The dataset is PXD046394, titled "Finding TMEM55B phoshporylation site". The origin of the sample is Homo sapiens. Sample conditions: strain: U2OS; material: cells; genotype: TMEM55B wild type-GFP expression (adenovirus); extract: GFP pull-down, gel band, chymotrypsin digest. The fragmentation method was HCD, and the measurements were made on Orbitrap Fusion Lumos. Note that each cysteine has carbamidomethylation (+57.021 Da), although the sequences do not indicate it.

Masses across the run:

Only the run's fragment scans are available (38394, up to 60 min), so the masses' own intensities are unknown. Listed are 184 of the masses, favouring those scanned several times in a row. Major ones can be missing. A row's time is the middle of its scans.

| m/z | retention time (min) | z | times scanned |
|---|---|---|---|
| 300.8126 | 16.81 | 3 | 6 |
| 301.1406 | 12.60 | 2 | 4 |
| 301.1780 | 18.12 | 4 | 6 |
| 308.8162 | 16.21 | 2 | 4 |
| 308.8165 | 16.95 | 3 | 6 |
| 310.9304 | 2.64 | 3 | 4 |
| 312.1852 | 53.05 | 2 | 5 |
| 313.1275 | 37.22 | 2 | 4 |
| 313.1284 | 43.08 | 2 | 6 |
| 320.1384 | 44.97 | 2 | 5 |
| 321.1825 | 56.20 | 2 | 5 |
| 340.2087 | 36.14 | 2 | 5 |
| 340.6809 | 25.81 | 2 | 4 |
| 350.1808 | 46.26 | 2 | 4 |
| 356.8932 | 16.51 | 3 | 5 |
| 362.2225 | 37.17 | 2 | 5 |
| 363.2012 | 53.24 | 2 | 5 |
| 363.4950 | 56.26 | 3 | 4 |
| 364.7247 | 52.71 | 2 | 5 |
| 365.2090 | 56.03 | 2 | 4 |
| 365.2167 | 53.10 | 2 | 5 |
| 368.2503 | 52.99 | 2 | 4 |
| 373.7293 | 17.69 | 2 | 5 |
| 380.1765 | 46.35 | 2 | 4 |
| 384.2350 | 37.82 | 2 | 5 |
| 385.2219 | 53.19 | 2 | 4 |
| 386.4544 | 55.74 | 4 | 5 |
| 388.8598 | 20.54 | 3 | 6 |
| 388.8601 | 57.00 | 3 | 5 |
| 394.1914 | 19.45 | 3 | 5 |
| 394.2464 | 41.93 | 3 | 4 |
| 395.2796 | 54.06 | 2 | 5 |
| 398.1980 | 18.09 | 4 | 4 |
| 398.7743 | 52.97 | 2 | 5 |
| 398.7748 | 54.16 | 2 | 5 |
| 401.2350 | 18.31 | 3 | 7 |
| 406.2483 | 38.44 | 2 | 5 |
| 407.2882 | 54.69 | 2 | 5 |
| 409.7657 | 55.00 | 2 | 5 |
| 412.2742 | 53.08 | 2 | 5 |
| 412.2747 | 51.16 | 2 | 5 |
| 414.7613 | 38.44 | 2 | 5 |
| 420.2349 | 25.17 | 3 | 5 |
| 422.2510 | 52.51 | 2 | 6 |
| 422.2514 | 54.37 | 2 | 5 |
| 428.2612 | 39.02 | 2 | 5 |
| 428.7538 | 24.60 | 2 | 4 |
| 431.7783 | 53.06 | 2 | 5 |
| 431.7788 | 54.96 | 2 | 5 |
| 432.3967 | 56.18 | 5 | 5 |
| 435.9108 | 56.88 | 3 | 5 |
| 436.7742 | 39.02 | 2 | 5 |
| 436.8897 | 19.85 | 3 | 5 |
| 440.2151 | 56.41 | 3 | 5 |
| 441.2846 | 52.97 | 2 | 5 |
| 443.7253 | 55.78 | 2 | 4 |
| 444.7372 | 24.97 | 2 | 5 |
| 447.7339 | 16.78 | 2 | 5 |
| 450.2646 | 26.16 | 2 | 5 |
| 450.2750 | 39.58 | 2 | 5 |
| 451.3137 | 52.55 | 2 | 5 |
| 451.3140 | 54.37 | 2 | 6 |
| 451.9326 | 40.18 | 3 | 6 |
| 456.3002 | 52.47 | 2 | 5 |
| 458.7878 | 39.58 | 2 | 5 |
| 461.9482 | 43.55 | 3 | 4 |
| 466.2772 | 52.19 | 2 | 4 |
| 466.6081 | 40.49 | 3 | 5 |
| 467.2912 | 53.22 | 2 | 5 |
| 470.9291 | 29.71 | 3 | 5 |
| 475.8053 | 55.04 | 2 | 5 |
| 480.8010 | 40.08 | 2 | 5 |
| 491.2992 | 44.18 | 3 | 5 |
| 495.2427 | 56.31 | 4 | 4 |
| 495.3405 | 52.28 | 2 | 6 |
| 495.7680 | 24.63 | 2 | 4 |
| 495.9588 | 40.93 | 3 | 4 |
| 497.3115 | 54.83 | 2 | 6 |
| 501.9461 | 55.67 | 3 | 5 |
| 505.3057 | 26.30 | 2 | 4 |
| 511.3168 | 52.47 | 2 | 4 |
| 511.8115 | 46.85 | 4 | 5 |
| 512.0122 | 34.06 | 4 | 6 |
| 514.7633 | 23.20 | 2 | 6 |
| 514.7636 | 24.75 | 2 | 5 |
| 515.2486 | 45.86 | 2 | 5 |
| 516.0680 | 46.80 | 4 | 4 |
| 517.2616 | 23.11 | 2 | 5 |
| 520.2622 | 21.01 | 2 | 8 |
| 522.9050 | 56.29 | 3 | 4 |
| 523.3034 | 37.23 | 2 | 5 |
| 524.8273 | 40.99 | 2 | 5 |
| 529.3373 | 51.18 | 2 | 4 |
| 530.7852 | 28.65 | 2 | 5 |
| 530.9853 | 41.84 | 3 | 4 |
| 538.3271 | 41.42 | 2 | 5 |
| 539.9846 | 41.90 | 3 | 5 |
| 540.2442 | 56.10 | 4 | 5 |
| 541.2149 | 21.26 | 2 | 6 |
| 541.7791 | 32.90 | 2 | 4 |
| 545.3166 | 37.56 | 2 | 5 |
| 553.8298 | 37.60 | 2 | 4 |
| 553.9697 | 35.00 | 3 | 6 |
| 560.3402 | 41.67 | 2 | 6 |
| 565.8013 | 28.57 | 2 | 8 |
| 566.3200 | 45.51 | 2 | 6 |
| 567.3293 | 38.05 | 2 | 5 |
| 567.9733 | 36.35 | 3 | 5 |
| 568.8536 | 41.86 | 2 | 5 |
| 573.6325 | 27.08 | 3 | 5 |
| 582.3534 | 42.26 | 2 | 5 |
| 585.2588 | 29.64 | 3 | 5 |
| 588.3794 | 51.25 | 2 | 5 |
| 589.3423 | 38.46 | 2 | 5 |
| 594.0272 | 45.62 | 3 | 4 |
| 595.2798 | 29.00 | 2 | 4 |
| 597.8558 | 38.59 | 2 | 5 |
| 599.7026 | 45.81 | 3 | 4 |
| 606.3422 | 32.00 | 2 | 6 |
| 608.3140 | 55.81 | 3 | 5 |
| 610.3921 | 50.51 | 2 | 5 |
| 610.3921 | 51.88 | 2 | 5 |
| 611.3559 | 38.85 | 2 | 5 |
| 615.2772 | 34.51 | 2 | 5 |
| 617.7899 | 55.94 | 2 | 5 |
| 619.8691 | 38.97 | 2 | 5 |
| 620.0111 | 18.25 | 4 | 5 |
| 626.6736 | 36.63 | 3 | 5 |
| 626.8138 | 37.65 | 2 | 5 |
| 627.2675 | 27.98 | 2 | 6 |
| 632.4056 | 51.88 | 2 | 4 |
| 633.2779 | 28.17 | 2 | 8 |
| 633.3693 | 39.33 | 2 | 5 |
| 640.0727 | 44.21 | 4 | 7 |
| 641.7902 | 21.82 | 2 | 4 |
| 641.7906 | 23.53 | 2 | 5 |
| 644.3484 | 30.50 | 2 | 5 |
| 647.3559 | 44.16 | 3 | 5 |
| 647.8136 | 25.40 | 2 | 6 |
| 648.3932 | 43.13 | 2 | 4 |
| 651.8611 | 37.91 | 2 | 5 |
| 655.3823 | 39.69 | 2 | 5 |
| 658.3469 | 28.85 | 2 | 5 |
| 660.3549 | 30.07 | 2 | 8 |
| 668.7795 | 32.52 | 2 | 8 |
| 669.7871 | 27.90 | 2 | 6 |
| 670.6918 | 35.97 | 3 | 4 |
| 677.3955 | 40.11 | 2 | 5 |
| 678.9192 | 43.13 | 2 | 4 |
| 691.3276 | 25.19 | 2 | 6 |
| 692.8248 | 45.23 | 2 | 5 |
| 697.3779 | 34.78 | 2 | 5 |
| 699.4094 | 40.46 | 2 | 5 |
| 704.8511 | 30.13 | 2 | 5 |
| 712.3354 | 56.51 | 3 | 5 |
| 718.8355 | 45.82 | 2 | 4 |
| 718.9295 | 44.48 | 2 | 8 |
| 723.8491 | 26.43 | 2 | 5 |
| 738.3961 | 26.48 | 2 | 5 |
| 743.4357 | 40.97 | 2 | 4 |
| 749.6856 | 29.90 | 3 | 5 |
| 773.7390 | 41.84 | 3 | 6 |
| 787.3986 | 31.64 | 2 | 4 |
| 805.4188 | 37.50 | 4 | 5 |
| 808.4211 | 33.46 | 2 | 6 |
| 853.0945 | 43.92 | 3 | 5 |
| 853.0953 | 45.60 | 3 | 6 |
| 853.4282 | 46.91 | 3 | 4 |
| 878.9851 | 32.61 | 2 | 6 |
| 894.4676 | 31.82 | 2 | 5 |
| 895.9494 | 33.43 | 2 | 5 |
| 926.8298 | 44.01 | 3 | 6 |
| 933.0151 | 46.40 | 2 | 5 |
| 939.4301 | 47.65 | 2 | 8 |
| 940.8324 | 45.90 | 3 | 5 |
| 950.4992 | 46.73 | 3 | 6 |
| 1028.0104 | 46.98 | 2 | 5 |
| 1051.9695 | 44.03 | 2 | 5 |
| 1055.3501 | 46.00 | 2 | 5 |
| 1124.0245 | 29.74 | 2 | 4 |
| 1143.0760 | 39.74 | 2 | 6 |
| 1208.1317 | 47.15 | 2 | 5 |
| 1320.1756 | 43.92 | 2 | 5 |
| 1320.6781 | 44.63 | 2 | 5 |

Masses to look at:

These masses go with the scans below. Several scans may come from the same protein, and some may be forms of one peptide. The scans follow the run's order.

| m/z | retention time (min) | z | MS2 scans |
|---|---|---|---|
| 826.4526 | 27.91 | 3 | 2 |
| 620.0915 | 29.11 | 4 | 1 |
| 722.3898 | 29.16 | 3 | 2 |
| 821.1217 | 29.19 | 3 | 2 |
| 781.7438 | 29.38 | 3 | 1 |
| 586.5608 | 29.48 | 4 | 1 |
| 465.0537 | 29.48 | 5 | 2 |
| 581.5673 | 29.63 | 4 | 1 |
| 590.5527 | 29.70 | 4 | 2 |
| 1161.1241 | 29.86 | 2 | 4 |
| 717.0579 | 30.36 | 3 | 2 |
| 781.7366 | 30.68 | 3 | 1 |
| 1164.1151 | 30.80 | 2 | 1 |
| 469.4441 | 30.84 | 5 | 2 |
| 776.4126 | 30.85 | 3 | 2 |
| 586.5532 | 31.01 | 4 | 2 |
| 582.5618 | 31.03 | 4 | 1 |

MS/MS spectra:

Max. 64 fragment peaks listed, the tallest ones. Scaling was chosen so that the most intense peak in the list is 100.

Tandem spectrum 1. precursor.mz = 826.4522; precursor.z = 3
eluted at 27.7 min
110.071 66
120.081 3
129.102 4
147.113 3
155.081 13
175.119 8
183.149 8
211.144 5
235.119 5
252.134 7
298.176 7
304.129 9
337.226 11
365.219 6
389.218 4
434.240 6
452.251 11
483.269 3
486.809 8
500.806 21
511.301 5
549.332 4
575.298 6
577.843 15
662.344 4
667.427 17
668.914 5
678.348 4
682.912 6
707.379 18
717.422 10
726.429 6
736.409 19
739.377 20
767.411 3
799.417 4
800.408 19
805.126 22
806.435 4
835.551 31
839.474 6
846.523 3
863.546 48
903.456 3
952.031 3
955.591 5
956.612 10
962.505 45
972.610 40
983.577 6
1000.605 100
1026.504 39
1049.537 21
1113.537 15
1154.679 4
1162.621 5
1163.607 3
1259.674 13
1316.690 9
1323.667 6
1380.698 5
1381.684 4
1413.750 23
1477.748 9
Annotation: 1000.605 is b9, 110.071 is imm H, 863.546 is b8, 962.505 is y9-CH4SO, 972.610 is a9, 1026.504 is y9, 835.551 is a8, 1413.750 is y14-CH4SO, 805.126 is prec-CH4SO+++, 1049.537 is y10-CH4SO, 500.806 is b9++, 739.377 is y14++, 736.409 is y7-CH4SO, 800.408 is y7, 707.379 is y14-CH4SO++, 667.427 is b6, 1113.537 is y10, 577.843 is b11++, 1259.674 is y12-CH4SO, 155.081 is int. GP, 452.251 is int. PGPLS, 717.422 is b14-H2O++, 1316.690 is y13-CH4SO, 1477.748 is y14, 183.149 is int. PL-CO, 175.119 is y1, 252.134 is int. PGP, 298.176 is int. PLS, 839.474 is b16++, 1323.667 is y12, 682.912 is b13++, 983.577 is b9-NH3, 726.429 is b14++, 365.219 is int. PGPL, 575.298 is y5, 1380.698 is y13, 211.144 is int. PL, 511.301 is y5-CH4SO, 1162.621 is y11-CH4SO, 235.119 is int. HP, 1154.679 is b11, 549.332 is b10++, 662.344 is y12++, 952.031 is b18++, 846.523 is b8-NH3
ID: RIINLGPVHPGPLSPEPQPM[Oxidation]GVR, highly likely, 90%
From: Type 1 phosphatidylinositol 4,5-bisphosphate 4-phosphatase (PIP4P1, Q86T03)

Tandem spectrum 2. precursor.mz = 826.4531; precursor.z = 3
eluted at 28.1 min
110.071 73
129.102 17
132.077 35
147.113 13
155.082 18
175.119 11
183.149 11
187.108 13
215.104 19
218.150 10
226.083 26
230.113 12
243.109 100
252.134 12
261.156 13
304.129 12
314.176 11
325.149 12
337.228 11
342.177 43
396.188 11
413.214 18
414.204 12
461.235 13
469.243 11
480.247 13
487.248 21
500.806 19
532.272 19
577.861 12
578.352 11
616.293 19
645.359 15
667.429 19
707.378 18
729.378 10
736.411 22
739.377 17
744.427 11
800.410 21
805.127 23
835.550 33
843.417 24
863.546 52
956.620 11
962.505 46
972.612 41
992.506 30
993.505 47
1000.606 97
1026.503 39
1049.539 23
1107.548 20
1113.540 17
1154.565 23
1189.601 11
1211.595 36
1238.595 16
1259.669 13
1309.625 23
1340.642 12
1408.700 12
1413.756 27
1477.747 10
Same precursor as scan 1 and at about the same time. Recurring here: that scan's b9, b9++, y1, y7, y9, y10, y14 and y14++.
Annotation: 1000.606 is b9, 110.071 is imm H, 863.546 is b8, 962.505 is y9-CH4SO, 972.612 is a9, 1026.503 is y9, 835.550 is a8, 1413.756 is y14-CH4SO, 1049.539 is y10-CH4SO, 736.411 is y7-CH4SO, 800.410 is y7, 500.806 is b9++, 667.429 is b6, 707.378 is y14-CH4SO++, 1113.540 is y10, 739.377 is y14++, 1259.669 is y12-CH4SO, 252.134 is int. PGP, 175.119 is y1, 1477.747 is y14
ID: RIINLGPVHPGPLSPEPQPM[Oxidation]GVR, highly likely, 90%
From: Type 1 phosphatidylinositol 4,5-bisphosphate 4-phosphatase (PIP4P1, Q86T03)
Likely co-fragmented peptide: EAPATQASSTTQLTDTQVLAAENK (3+), giving 147.113 is y1, 261.156 is y2, 461.235 is y4, 532.272 is y5, 645.359 is y6, 744.427 is y7, 1189.601 is y11

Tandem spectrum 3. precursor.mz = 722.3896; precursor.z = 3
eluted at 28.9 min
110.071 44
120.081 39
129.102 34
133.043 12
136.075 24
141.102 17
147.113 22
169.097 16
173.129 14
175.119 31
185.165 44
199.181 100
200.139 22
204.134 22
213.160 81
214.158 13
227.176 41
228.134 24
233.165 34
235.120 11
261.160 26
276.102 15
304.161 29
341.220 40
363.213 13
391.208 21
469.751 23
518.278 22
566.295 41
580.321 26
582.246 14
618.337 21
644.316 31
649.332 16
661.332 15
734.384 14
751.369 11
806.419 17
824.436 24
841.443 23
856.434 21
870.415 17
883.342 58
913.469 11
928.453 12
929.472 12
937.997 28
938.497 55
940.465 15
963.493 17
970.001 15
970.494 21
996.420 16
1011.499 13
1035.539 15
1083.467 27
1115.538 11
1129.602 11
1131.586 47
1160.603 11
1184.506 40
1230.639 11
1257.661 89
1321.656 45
Annotation: 199.181 is a2, 1257.661 is y13-CH4SO, 938.497 is y19-CH4SO++ isotope, 1321.656 is y13, 110.071 is imm H, 227.176 is b2, 341.220 is b3, 644.316 is y6, 937.997 is y19-CH4SO++, 824.436 is y17-CH4SO++, 856.434 is y17++, 391.208 is int. GPVH, 870.415 is y8, 970.001 is y19++, 1160.603 is y12-CH4SO
ID: IINLGPVHPGPLSPEPQPM[Oxidation]GV, about even, 40%
From: Type 1 phosphatidylinositol 4,5-bisphosphate 4-phosphatase (PIP4P1, Q86T03), if the peptide is right

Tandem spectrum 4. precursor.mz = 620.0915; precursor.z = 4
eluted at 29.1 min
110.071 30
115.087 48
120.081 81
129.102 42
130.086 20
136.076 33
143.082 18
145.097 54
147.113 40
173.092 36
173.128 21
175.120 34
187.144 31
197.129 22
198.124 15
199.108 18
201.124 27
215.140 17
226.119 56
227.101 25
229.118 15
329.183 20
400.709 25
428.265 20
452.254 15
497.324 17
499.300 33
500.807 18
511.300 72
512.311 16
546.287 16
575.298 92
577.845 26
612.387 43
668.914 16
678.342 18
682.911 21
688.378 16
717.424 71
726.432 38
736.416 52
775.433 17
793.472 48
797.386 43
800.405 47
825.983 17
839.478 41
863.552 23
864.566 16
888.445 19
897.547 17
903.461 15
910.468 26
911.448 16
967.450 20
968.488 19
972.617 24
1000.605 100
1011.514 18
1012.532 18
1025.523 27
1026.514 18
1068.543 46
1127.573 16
Same neutral mass as scan 2, in a different charge state. The peaks in common include that scan's b8, b9, b9++, y1, y7 and y9.
Annotation: 1000.605 is b9, 575.298 is y5, 511.300 is y5-CH4SO, 717.424 is b14-H2O++, 736.416 is y7-CH4SO, 800.405 is y7, 839.478 is b16++, 726.432 is b14++, 175.120 is y1, 110.071 is imm H, 577.845 is b11++, 400.709 is y7++, 972.617 is a9, 863.552 is b8, 682.911 is b13++, 1026.514 is y9, 500.807 is b9++, 497.324 is b4, 911.448 is y8-H2O, 452.254 is int. PGPLS
ID: RIINLGPVHPGPLSPEPQPM[Oxidation]GVR, highly likely, 90%
From: Type 1 phosphatidylinositol 4,5-bisphosphate 4-phosphatase (PIP4P1, Q86T03)

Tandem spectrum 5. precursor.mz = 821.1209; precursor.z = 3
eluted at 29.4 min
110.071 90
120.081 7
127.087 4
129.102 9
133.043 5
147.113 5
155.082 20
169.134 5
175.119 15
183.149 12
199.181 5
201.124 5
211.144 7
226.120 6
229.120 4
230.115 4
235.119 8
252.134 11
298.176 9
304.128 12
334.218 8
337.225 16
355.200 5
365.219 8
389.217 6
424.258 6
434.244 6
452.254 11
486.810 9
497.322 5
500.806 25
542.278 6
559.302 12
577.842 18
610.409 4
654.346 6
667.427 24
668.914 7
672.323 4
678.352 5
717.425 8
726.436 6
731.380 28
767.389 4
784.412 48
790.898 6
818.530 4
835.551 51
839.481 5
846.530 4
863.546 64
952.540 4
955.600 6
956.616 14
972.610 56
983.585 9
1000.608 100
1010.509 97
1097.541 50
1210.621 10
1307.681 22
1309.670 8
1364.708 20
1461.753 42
Relative to scan 1, this peptide measures about 15.99 Da lighter. Recurring here: scan 1's b6, b8, b9, b9++, b11++, b14++, b16++ and y1. Shifted by that mass: scan 1's y5 to 559.302, y7 to 784.412, y9 to 1010.509, y10 to 1097.541, y12 to 1307.681.
Annotation: 1000.608 is b9, 1010.509 is y9, 110.071 is imm H, 863.546 is b8, 972.610 is a9, 835.551 is a8, 1097.541 is y10, 784.412 is y7, 1461.753 is y14, 731.380 is y14++, 500.806 is b9++, 667.427 is b6, 1307.681 is y12, 1364.708 is y13, 155.082 is int. GP, 577.842 is b11++, 175.119 is y1, 559.302 is y5, 183.149 is int. PL-CO, 252.134 is int. PGP, 452.254 is int. PGPLS, 1210.621 is y11, 298.176 is int. PLS, 983.585 is b9-NH3, 717.425 is b14-H2O++, 334.218 is b6++, 235.119 is int. HP, 365.219 is int. PGPL, 211.144 is int. PL, 542.278 is y5-NH3, 790.898 is y15-H2O++, 726.436 is b14++, 226.120 is int. PQ, 654.346 is y12++, 839.481 is b16++, 355.200 is int. GPLS, 201.124 is int. LS, 497.322 is b4, 610.409 is b5, 127.087 is b2-NH3++, 846.530 is b8-NH3, 767.389 is y7-NH3
ID: RIINLGPVHPGPLSPEPQPMGVR, almost certain, 99%
From: Type 1 phosphatidylinositol 4,5-bisphosphate 4-phosphatase (PIP4P1, Q86T03)

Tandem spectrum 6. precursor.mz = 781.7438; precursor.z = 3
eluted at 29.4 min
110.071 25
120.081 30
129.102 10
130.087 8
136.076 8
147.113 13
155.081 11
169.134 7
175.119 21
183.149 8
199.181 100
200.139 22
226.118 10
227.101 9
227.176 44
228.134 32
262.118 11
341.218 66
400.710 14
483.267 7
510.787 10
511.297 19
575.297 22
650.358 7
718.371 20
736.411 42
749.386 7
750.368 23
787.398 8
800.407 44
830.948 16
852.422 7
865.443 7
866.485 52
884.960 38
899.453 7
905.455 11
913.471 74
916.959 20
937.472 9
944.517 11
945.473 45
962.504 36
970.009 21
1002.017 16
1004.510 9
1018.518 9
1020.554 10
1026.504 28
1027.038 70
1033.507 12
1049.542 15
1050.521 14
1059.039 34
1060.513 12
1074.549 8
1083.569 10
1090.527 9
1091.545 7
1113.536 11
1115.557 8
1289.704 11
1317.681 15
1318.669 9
Annotation: none
ID: no reliable match

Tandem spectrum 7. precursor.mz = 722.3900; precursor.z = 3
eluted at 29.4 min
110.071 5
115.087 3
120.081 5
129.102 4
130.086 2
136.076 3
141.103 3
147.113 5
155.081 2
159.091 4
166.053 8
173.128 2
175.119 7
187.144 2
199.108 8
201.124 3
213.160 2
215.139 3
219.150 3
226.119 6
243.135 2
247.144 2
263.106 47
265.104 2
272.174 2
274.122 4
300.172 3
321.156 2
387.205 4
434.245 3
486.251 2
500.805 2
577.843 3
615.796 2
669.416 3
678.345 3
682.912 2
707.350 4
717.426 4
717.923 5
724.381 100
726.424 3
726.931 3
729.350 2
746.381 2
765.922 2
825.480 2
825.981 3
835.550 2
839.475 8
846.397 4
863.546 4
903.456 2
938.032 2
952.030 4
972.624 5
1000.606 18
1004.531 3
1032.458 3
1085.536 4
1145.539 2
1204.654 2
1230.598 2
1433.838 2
Against scan 1, this peptide measures about 312.19 Da lighter. The peaks in common include scan 1's b8, b9, b9++, b11++, b13++, b14++, b16++ and b18++. Moved by the same mass: scan 1's y5 to 263.106 (y2 here).
Annotation: 263.106 is y2, 1000.606 is b9, 166.053 is y1, 199.108 is y2-CH4SO, 839.475 is b16++, 717.923 is b14-H2O++ isotope, 110.071 is imm H, 952.030 is b18++, 863.546 is b8, 717.426 is b14-H2O++, 577.843 is b11++, 726.931 is b14++ isotope, 726.424 is b14++, 835.550 is a8, 500.805 is b9++, 682.912 is b13++, 1433.838 is b14-H2O
ID: RIINLGPVHPGPLSPEPQPM[Oxidation], highly likely, 90%
From: Type 1 phosphatidylinositol 4,5-bisphosphate 4-phosphatase (PIP4P1, Q86T03)

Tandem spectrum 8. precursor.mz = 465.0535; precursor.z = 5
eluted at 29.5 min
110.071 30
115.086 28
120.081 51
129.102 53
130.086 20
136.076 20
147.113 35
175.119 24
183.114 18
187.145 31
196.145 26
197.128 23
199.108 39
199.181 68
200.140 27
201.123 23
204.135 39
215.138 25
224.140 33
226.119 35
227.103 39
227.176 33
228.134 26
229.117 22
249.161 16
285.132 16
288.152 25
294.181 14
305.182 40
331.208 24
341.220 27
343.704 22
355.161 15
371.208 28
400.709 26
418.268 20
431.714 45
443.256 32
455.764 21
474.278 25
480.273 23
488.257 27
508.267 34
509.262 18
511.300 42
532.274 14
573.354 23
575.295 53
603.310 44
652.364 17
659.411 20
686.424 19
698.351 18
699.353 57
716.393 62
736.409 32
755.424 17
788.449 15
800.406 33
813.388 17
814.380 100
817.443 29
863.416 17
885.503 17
Against scan 1, the neutral mass is about 156.10 Da lighter. Shared peaks include that scan's y1, y5 and y7.
Annotation: 199.181 is a2, 575.295 is y5, 511.300 is y5-CH4SO, 227.176 is b2, 800.406 is y7, 736.409 is y7-CH4SO, 110.071 is imm H, 341.220 is b3, 400.709 is y7++, 288.152 is y5++, 175.119 is y1, 331.208 is y3
ID: IINLGPVHPGPLSPEPQPM[Oxidation]GVR, highly likely, 90%
From: Type 1 phosphatidylinositol 4,5-bisphosphate 4-phosphatase (PIP4P1, Q86T03)

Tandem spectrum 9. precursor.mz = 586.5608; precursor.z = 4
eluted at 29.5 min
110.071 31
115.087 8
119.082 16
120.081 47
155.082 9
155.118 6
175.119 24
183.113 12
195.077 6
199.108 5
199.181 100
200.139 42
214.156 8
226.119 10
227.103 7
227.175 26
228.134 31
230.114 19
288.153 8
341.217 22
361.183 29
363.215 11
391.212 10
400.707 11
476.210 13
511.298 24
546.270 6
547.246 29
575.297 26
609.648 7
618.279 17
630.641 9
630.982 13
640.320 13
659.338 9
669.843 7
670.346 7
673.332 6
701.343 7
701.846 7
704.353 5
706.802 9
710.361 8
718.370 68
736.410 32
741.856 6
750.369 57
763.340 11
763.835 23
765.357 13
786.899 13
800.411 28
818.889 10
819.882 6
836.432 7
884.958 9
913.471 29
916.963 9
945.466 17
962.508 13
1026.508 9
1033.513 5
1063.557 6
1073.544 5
Compared with scan 8, this peptide measures about 21.98 Da heavier. The peaks in common include scan 8's b2, b3, y1, y5, y5++, y7 and y7++.
Annotation: 199.181 is a2, 718.370 is y14-CH4SO++, 750.369 is y14++, 736.410 is y7-CH4SO, 110.071 is imm H, 913.471 is y18-CH4SO++, 800.411 is y7, 227.175 is b2, 575.297 is y5, 175.119 is y1, 511.298 is y5-CH4SO, 341.217 is b3, 945.466 is y18++, 786.899 is y15-CH4SO++, 400.707 is y7++, 391.212 is int. GPVH, 818.889 is y15++, 916.963 is y17++, 1026.508 is b20-H2O++, 630.641 is y18+++, 884.958 is b17++, 288.153 is y5++, 701.846 is y13++, 670.346 is y13-CH4SO++ isotope, 669.843 is y13-CH4SO++, 673.332 is y12++, 546.270 is y15+++, 741.856 is y14-NH3++
ID: IINLGPVHPGPLSPEPQPM[Oxidation]GVR plus a sodium ion in place of a proton (+21.982 Da), site not determined, highly likely, 90%
From: Type 1 phosphatidylinositol 4,5-bisphosphate 4-phosphatase (PIP4P1, Q86T03)

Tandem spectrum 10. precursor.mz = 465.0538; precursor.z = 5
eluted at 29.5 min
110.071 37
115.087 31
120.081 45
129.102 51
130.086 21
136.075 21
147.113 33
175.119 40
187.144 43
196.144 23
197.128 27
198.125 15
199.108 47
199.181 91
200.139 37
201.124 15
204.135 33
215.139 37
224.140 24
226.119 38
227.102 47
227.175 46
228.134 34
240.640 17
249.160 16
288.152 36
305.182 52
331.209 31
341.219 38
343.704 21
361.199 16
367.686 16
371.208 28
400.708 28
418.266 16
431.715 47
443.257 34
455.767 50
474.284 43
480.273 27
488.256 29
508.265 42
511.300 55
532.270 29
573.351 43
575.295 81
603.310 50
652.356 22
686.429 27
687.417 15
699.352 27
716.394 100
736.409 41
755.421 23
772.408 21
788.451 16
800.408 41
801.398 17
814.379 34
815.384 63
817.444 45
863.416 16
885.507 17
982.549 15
Same precursor as scan 8 and at about the same time. The peaks in common include that scan's b2, b3, y1, y3, y5, y5++, y7 and y7++.
Annotation: 199.181 is a2, 575.295 is y5, 511.300 is y5-CH4SO, 227.175 is b2, 800.408 is y7, 736.409 is y7-CH4SO, 175.119 is y1, 341.219 is b3, 110.071 is imm H, 288.152 is y5++, 331.209 is y3, 400.708 is y7++
ID: IINLGPVHPGPLSPEPQPM[Oxidation]GVR, highly likely, 90%
From: Type 1 phosphatidylinositol 4,5-bisphosphate 4-phosphatase (PIP4P1, Q86T03)

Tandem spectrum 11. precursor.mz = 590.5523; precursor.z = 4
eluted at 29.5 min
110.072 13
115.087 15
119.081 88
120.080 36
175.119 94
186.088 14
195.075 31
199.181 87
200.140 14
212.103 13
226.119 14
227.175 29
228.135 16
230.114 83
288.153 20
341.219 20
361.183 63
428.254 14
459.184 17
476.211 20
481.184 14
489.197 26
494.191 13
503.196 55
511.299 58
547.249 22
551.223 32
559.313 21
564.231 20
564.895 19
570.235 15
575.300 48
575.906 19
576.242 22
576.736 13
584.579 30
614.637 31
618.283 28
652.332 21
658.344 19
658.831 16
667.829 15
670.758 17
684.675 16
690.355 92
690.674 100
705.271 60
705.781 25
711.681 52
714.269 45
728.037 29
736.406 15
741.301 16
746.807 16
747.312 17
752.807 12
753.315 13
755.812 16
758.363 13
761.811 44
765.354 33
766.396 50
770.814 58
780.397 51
Annotation: 175.119 is y1, 199.181 is a2, 511.299 is y5-CH4SO, 711.681 is y20+++, 780.397 is b15++, 575.300 is y5, 227.175 is b2, 576.242 is y10++, 288.153 is y5++, 341.219 is b3, 736.406 is y7-CH4SO, 110.072 is imm H, 758.363 is y14++
ID: IINLGPVHPGPLSPEPQPM[Oxidation]GVR + a calcium ion in place of two protons (+37.947 Da) (site open), about even, 40%
From: Type 1 phosphatidylinositol 4,5-bisphosphate 4-phosphatase (PIP4P1, Q86T03), if the peptide is right

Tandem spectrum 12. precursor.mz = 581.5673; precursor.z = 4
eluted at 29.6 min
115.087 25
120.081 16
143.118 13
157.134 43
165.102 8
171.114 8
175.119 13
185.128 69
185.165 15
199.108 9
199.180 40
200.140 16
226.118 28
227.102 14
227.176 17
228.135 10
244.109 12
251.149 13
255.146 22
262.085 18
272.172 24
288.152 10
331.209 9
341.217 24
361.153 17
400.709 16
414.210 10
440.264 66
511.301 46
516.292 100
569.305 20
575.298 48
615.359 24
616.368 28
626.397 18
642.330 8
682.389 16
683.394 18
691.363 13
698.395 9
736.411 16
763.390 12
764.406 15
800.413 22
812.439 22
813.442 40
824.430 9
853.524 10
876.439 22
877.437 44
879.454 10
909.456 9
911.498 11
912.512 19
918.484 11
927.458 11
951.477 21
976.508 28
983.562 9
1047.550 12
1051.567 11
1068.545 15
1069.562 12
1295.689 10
Annotation: 575.298 is y5, 511.301 is y5-CH4SO, 199.180 is a2, 341.217 is b3, 800.413 is y7, 227.176 is b2, 736.411 is y7-CH4SO, 400.709 is y7++, 175.119 is y1, 288.152 is y5++, 331.209 is y3
ID: IINLGPVHPGPLSPEPQPM[Oxidation]GVR picked at isotope +2, highly likely, 85%
From: Type 1 phosphatidylinositol 4,5-bisphosphate 4-phosphatase (PIP4P1, Q86T03)

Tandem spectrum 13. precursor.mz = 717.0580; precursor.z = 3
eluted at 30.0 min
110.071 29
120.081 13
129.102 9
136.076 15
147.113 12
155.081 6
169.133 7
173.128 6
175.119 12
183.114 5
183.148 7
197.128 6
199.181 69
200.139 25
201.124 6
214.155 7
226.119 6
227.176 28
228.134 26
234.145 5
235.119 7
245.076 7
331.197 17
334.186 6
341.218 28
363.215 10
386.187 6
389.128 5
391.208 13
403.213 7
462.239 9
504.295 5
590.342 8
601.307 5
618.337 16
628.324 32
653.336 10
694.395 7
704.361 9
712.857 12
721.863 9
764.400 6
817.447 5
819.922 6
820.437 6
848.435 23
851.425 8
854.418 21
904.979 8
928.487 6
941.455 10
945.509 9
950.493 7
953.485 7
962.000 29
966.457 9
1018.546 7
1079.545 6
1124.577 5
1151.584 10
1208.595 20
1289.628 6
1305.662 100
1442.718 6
Relative to scan 8, this peptide measures about 172.08 Da lighter. The peaks in common include scan 8's b2 and b3. Shifted by that mass: that scan's y7 to 628.324 (y6 here).
Annotation: 1305.662 is y13, 199.181 is a2, 628.324 is y6, 110.071 is imm H, 962.000 is y19++, 341.218 is b3, 227.176 is b2, 228.134 is int. IN, 200.139 is int. IN-CO, 848.435 is y17++, 854.418 is y8, 1208.595 is y12, 391.208 is int. GPVH, 712.857 is y14-H2O++, 1151.584 is y11, 941.455 is y9, 721.863 is y14++, 904.979 is y18++, 953.485 is y19-NH3++, 1018.546 is y20++, 169.133 is int. PV-CO, 235.119 is int. HP, 819.922 is y16++, 197.128 is int. PV, 173.128 is int. LS-CO, 201.124 is int. LS, 155.081 is int. GP, 226.119 is int. PQ, 1442.718 is y14, 183.114 is int. LS-H2O
ID: IINLGPVHPGPLSPEPQPMGV, highly likely, 90%
From: Type 1 phosphatidylinositol 4,5-bisphosphate 4-phosphatase (PIP4P1, Q86T03)

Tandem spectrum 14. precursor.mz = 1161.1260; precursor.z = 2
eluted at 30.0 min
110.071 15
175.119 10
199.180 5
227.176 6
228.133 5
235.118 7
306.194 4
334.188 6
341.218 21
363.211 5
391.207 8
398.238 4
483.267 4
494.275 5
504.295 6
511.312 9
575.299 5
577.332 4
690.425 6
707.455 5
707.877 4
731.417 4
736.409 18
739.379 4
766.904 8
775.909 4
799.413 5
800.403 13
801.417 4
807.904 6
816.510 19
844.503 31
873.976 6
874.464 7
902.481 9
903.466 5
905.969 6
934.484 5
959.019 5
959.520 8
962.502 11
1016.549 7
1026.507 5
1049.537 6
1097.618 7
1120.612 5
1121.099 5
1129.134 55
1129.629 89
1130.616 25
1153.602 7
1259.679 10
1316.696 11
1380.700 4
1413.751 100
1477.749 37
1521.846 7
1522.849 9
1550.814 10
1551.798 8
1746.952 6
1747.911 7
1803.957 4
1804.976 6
Same neutral mass as scan 10, at another charge. Recurring here: scan 10's b2, b3, y1, y5 and y7.
Annotation: 1413.751 is y14-CH4SO, 1129.629 is prec-CH4SO++ isotope, 1129.134 is prec-CH4SO++, 1477.749 is y14, 844.503 is b8, 341.218 is b3, 816.510 is a8, 736.409 is y7-CH4SO, 110.071 is imm H, 800.403 is y7, 1316.696 is y13-CH4SO, 962.502 is y9-CH4SO, 1550.814 is y15-CH4SO, 1259.679 is y12-CH4SO, 175.119 is y1, 1522.849 is b15 isotope, 902.481 is y18-CH4SO++, 391.207 is int. GPVH, 1521.846 is b15, 1746.952 is b17, 905.969 is y17++, 807.904 is y15++, 1049.537 is y10-CH4SO, 334.188 is int. PVH, 227.176 is b2, 873.976 is b17++, 690.425 is b7-NH3, 1026.507 is y9, 934.484 is y18++, 575.299 is y5, 199.180 is a2, 707.455 is b7, 398.238 is int. INLG, 1380.700 is y13, 1803.957 is y18-CH4SO, 775.909 is y15-CH4SO++, 739.379 is y14++
ID: IINLGPVHPGPLSPEPQPM[Oxidation]GVR, almost certain, 99%
From: Type 1 phosphatidylinositol 4,5-bisphosphate 4-phosphatase (PIP4P1, Q86T03)

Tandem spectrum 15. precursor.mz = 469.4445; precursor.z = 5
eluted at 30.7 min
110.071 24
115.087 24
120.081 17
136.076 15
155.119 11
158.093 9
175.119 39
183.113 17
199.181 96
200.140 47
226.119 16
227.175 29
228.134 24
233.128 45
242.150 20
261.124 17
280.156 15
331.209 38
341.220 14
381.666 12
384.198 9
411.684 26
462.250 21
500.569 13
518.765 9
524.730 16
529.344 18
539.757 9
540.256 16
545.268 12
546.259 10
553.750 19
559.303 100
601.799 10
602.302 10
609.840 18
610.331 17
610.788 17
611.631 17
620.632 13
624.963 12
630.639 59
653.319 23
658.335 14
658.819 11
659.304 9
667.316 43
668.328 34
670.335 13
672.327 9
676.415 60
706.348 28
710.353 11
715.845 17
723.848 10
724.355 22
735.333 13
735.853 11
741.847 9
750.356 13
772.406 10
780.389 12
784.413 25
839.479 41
Against scan 14, this peptide measures about 21.95 Da heavier. Shared peaks include scan 14's b2, b3 and y1. Moved by the same mass, divided by the ion's charge: scan 14's y14++ to 750.356.
Annotation: 559.303 is y5, 199.181 is a2, 630.639 is y18+++, 200.140 is int. IN-CO, 175.119 is y1, 331.209 is y3, 668.328 is y19+++, 227.175 is b2, 706.348 is y20+++, 784.413 is y7, 110.071 is imm H, 228.134 is int. IN, 462.250 is y4, 611.631 is y17+++, 226.119 is int. PQ, 524.730 is y9++, 280.156 is y5++, 341.220 is b3, 750.356 is y14++, 670.335 is y6-NH3, 546.259 is y15+++, 384.198 is y7-NH3++, 158.093 is y1-NH3, 741.847 is y14-NH3++
ID: IINLGPVHPGPLSPEPQPMGVR plus a calcium ion in place of two protons (+37.947 Da), site not determined, highly likely, 90%
From: Type 1 phosphatidylinositol 4,5-bisphosphate 4-phosphatase (PIP4P1, Q86T03)

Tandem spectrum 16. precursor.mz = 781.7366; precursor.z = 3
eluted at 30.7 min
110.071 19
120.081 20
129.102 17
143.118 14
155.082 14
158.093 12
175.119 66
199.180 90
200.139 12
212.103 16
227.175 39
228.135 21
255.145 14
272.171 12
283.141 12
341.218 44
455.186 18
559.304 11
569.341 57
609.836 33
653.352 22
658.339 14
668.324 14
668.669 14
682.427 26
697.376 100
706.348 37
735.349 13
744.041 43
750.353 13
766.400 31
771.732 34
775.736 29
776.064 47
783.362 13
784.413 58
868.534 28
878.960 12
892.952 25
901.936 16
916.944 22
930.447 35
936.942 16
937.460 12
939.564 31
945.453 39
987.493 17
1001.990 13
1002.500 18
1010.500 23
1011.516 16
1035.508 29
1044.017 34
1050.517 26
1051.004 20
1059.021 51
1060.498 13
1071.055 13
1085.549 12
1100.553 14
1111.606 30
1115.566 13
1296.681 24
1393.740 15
Annotation: 199.180 is a2, 175.119 is y1, 784.413 is y7, 1059.021 is y20++, 776.064 is prec-NH3+++, 341.218 is b3, 744.041 is y21+++, 945.453 is y18++, 227.175 is b2, 706.348 is y20+++, 775.736 is prec-H2O+++, 1035.508 is b20++, 892.952 is b17++, 916.944 is y17++, 110.071 is imm H, 1002.500 is y19++ isotope, 936.942 is y18-NH3++, 1115.566 is y21++, 1001.990 is y19++, 750.353 is y14++, 158.093 is y1-NH3, 559.304 is y5
ID: IINLGPVHPGPLSPEPQPMGVR + a calcium ion in place of two protons (+37.947 Da) (site open), about even, 40%
From: Type 1 phosphatidylinositol 4,5-bisphosphate 4-phosphatase (PIP4P1, Q86T03), if the peptide is right

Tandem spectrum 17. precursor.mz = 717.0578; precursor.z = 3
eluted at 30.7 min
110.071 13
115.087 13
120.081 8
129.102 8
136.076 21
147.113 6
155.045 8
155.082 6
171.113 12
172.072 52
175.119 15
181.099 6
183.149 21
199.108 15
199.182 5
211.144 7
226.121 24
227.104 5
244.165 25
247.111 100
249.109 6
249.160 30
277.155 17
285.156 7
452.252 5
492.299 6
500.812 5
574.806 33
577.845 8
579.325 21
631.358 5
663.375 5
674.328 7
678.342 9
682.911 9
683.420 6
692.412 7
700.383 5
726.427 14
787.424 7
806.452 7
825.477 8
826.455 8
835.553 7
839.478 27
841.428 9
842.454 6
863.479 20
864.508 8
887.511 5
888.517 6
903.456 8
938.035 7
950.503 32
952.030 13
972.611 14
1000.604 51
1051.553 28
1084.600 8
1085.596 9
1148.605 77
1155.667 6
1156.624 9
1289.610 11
Against scan 7, the neutral mass is about 16.00 Da lighter. Recurring here: that scan's b9, b11++, b13++, b14++, b16++ and b18++. Moved by the same mass: that scan's y2 to 247.111.
Annotation: 247.111 is y2, 1000.604 is b9, 839.478 is b16++, 726.427 is b14++, 972.611 is a9, 110.071 is imm H, 952.030 is b18++, 682.911 is b13++, 577.845 is b11++, 285.156 is int. NLG, 452.252 is int. PGPLS
ID: RIINLGPVHPGPLSPEPQPM, highly likely, 90%
From: Type 1 phosphatidylinositol 4,5-bisphosphate 4-phosphatase (PIP4P1, Q86T03)

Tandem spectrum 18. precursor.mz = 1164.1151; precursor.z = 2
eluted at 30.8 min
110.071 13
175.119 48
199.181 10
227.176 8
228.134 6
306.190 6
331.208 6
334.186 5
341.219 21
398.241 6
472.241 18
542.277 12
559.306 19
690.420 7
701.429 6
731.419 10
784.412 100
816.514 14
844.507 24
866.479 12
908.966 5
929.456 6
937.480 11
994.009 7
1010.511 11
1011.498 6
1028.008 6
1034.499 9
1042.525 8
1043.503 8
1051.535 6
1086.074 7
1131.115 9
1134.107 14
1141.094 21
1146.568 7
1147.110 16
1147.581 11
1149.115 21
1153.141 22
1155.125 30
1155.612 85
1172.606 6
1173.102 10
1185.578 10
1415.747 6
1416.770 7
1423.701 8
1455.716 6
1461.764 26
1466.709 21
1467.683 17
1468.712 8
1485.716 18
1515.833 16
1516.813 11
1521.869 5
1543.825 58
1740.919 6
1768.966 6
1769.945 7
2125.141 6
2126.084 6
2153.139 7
Annotation: none
ID: unknown

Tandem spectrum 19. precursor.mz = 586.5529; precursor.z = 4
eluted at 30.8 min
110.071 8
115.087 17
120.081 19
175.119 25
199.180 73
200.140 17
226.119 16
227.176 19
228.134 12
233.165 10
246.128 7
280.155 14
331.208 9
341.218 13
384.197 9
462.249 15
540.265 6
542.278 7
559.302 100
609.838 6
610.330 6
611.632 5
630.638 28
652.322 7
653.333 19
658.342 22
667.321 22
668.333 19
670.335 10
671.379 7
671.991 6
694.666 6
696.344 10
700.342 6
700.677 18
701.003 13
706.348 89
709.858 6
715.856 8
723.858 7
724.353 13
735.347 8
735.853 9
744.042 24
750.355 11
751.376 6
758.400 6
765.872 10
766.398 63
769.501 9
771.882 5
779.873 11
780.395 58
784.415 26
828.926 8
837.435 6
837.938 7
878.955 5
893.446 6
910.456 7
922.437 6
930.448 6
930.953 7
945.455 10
The same neutral mass as scan 15, in a different charge state and at about the same time. Shared peaks include scan 15's y5, y5++, y7, y14++, y17+++, y18+++, y19+++ and y20+++.
Annotation: 559.302 is y5, 706.348 is y20+++, 199.180 is a2, 780.395 is b15++, 630.638 is y18+++, 784.415 is y7, 175.119 is y1, 744.042 is y21+++, 668.333 is y19+++, 227.176 is b2, 200.140 is int. IN-CO, 226.119 is int. PQ, 462.249 is y4, 280.155 is y5++, 341.218 is b3, 228.134 is int. IN, 750.355 is y14++, 945.455 is y18++, 670.335 is y6-NH3, 384.197 is y7-NH3++, 331.208 is y3, 110.071 is imm H, 828.926 is b16++, 542.278 is y5-NH3, 771.882 is b15-NH3++, 611.632 is y17+++
ID: IINLGPVHPGPLSPEPQPMGVR, carrying a calcium ion in place of two protons (+37.947 Da) at an undetermined site, highly likely, 90%
From: Type 1 phosphatidylinositol 4,5-bisphosphate 4-phosphatase (PIP4P1, Q86T03)

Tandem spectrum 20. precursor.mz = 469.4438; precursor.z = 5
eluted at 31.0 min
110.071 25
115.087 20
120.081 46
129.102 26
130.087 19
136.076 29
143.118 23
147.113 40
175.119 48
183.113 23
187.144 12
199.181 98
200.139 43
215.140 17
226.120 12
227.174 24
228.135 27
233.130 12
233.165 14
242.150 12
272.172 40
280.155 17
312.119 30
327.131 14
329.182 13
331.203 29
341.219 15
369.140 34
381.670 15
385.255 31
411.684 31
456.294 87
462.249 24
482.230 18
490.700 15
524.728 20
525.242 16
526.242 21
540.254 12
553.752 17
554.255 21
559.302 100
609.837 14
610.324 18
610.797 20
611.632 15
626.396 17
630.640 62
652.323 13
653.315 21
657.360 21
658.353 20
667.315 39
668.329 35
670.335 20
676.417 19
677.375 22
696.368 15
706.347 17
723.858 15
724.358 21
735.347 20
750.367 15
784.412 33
The same neutral mass as scan 19, at another charge and at about the same time. Recurring here: scan 19's y4, y5, y5++, y7, y17+++, y18+++, y19+++ and y20+++.
Annotation: 559.302 is y5, 199.181 is a2, 630.640 is y18+++, 175.119 is y1, 668.329 is y19+++, 784.412 is y7, 331.203 is y3, 110.071 is imm H, 462.249 is y4, 227.174 is b2, 670.335 is y6-NH3, 524.728 is y9++, 706.347 is y20+++, 280.155 is y5++, 341.219 is b3, 611.632 is y17+++
ID: IINLGPVHPGPLSPEPQPMGVR + a calcium ion in place of two protons (+37.947 Da) (site open), highly likely, 90%
From: Type 1 phosphatidylinositol 4,5-bisphosphate 4-phosphatase (PIP4P1, Q86T03)

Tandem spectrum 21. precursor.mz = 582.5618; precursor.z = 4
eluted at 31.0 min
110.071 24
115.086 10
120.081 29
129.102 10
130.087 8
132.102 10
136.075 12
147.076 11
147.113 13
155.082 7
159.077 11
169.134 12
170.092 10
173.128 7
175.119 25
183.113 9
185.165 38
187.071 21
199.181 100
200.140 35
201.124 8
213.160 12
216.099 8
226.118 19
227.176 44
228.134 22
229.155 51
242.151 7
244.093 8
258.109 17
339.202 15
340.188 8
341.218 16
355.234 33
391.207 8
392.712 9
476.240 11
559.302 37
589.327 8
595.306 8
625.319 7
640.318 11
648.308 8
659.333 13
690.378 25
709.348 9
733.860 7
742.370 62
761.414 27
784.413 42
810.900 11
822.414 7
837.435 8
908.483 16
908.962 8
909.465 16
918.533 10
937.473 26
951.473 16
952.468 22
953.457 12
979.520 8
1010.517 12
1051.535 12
Annotation: 199.181 is a2, 742.370 is y14++, 227.176 is b2, 784.413 is y7, 559.302 is y5, 937.473 is y18++, 175.119 is y1, 110.071 is imm H, 341.218 is b3, 909.465 is y17++ isotope, 810.900 is y15++, 392.712 is y7++, 908.962 is y17++, 391.207 is int. GPVH, 625.319 is y18+++, 733.860 is y14-NH3++
ID: IINLGPVHPGPLSPEPQPMGVR plus a sodium ion in place of a proton (+21.982 Da), site not determined, about even, 40%
From: Type 1 phosphatidylinositol 4,5-bisphosphate 4-phosphatase (PIP4P1, Q86T03), if the peptide is right

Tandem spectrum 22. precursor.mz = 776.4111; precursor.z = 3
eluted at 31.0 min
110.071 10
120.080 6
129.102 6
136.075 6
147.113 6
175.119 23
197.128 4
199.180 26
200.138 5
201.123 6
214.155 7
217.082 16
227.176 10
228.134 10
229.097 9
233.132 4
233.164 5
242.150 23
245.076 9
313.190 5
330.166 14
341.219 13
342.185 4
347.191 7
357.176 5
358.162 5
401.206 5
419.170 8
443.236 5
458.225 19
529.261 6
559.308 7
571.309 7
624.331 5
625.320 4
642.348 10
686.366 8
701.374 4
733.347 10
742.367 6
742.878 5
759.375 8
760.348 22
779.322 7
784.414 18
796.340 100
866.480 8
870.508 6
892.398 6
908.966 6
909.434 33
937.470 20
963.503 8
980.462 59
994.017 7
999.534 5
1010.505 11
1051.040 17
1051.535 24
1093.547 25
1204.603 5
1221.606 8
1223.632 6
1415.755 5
Annotation: 199.180 is a2, 1051.535 is y20++ isotope, 175.119 is y1, 937.470 is y18++, 784.414 is y7, 1051.040 is y20++, 341.219 is b3, 110.071 is imm H, 227.176 is b2, 994.017 is y19++, 559.308 is y5, 908.966 is y17++, 742.367 is y14++
ID: IINLGPVHPGPLSPEPQPMGVR plus a sodium ion in place of a proton (+21.982 Da), site not determined, about even, 40%
From: Type 1 phosphatidylinositol 4,5-bisphosphate 4-phosphatase (PIP4P1, Q86T03), if the peptide is right

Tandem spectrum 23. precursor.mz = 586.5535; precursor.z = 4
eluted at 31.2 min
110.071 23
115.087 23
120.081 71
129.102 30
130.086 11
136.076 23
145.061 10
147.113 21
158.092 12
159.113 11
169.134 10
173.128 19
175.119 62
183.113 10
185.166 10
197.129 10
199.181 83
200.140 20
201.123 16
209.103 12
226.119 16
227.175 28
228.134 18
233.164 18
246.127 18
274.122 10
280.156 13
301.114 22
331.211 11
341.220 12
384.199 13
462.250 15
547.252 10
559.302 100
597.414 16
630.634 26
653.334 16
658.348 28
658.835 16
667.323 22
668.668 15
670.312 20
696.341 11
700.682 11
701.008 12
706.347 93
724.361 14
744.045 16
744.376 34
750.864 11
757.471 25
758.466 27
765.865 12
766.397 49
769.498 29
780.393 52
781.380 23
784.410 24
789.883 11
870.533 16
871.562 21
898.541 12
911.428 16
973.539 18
Annotation: 559.302 is y5, 706.347 is y20+++, 199.181 is a2, 175.119 is y1, 780.393 is b15++, 744.376 is y21+++ isotope, 227.175 is b2, 630.634 is y18+++, 784.410 is y7, 110.071 is imm H, 744.045 is y21+++, 462.250 is y4, 384.199 is y7-NH3++, 280.156 is y5++, 341.220 is b3, 158.092 is y1-NH3, 331.211 is y3
ID: IINLGPVHPGPLSPEPQPMGVR, carrying a calcium ion in place of two protons (+37.947 Da) at an undetermined site, about even, 40%
From: Type 1 phosphatidylinositol 4,5-bisphosphate 4-phosphatase (PIP4P1, Q86T03), if the peptide is right

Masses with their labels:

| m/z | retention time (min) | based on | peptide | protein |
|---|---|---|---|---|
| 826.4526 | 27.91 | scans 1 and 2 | RIINLGPVHPGPLSPEPQPM[Oxidation]GVR | PIP4P1 |
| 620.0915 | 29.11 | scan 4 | RIINLGPVHPGPLSPEPQPM[Oxidation]GVR | PIP4P1 |
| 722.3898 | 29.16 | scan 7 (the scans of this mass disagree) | RIINLGPVHPGPLSPEPQPM[Oxidation] | PIP4P1 |
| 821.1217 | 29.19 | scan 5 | RIINLGPVHPGPLSPEPQPMGVR | PIP4P1 |
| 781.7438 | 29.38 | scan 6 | not assigned | - |
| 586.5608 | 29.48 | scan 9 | IINLGPVHPGPLSPEPQPM[Oxidation]GVR with a sodium ion in place of a proton (+21.982 Da); the site is not settled | PIP4P1 |
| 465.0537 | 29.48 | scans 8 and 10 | IINLGPVHPGPLSPEPQPM[Oxidation]GVR | PIP4P1 |
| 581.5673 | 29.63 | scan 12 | IINLGPVHPGPLSPEPQPM[Oxidation]GVR picked at isotope +2 | PIP4P1 |
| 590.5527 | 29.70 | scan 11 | IINLGPVHPGPLSPEPQPM[Oxidation]GVR with a calcium ion in place of two protons (+37.947 Da); the site is not settled (only a guess) | PIP4P1, if the peptide is right |
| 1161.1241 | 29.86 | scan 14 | IINLGPVHPGPLSPEPQPM[Oxidation]GVR | PIP4P1 |
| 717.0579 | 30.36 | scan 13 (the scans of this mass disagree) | IINLGPVHPGPLSPEPQPMGV | PIP4P1 |
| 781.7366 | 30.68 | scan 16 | IINLGPVHPGPLSPEPQPMGVR plus a calcium ion in place of two protons (+37.947 Da), site not determined (only a guess) | PIP4P1, if the peptide is right |
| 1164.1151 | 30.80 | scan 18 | not assigned | - |
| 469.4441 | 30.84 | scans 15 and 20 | IINLGPVHPGPLSPEPQPMGVR and a calcium ion in place of two protons (+37.947 Da), position not fixed by the fragments | PIP4P1 |
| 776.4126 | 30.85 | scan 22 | IINLGPVHPGPLSPEPQPMGVR with a sodium ion in place of a proton (+21.982 Da) (unlocalised) (only a guess) | PIP4P1, if the peptide is right |
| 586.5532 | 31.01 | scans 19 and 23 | IINLGPVHPGPLSPEPQPMGVR, carrying a calcium ion in place of two protons (+37.947 Da) at an undetermined site | PIP4P1 |
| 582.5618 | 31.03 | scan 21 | IINLGPVHPGPLSPEPQPMGVR with a sodium ion in place of a proton (+21.982 Da) (unlocalised) (only a guess) | PIP4P1, if the peptide is right |

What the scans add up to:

- Scans 1, 2, 4, 5, 7, 8, 9, 10, 12, 13, 14, 15, 17, 19 and 20: 4 peptides of Type 1 phosphatidylinositol 4,5-bisphosphate 4-phosphatase (PIP4P1, Q86T03). These scans cover residues 149-171 of its 277 residues. Scans 3, 11, 16, 21, 22 and 23 may belong here too.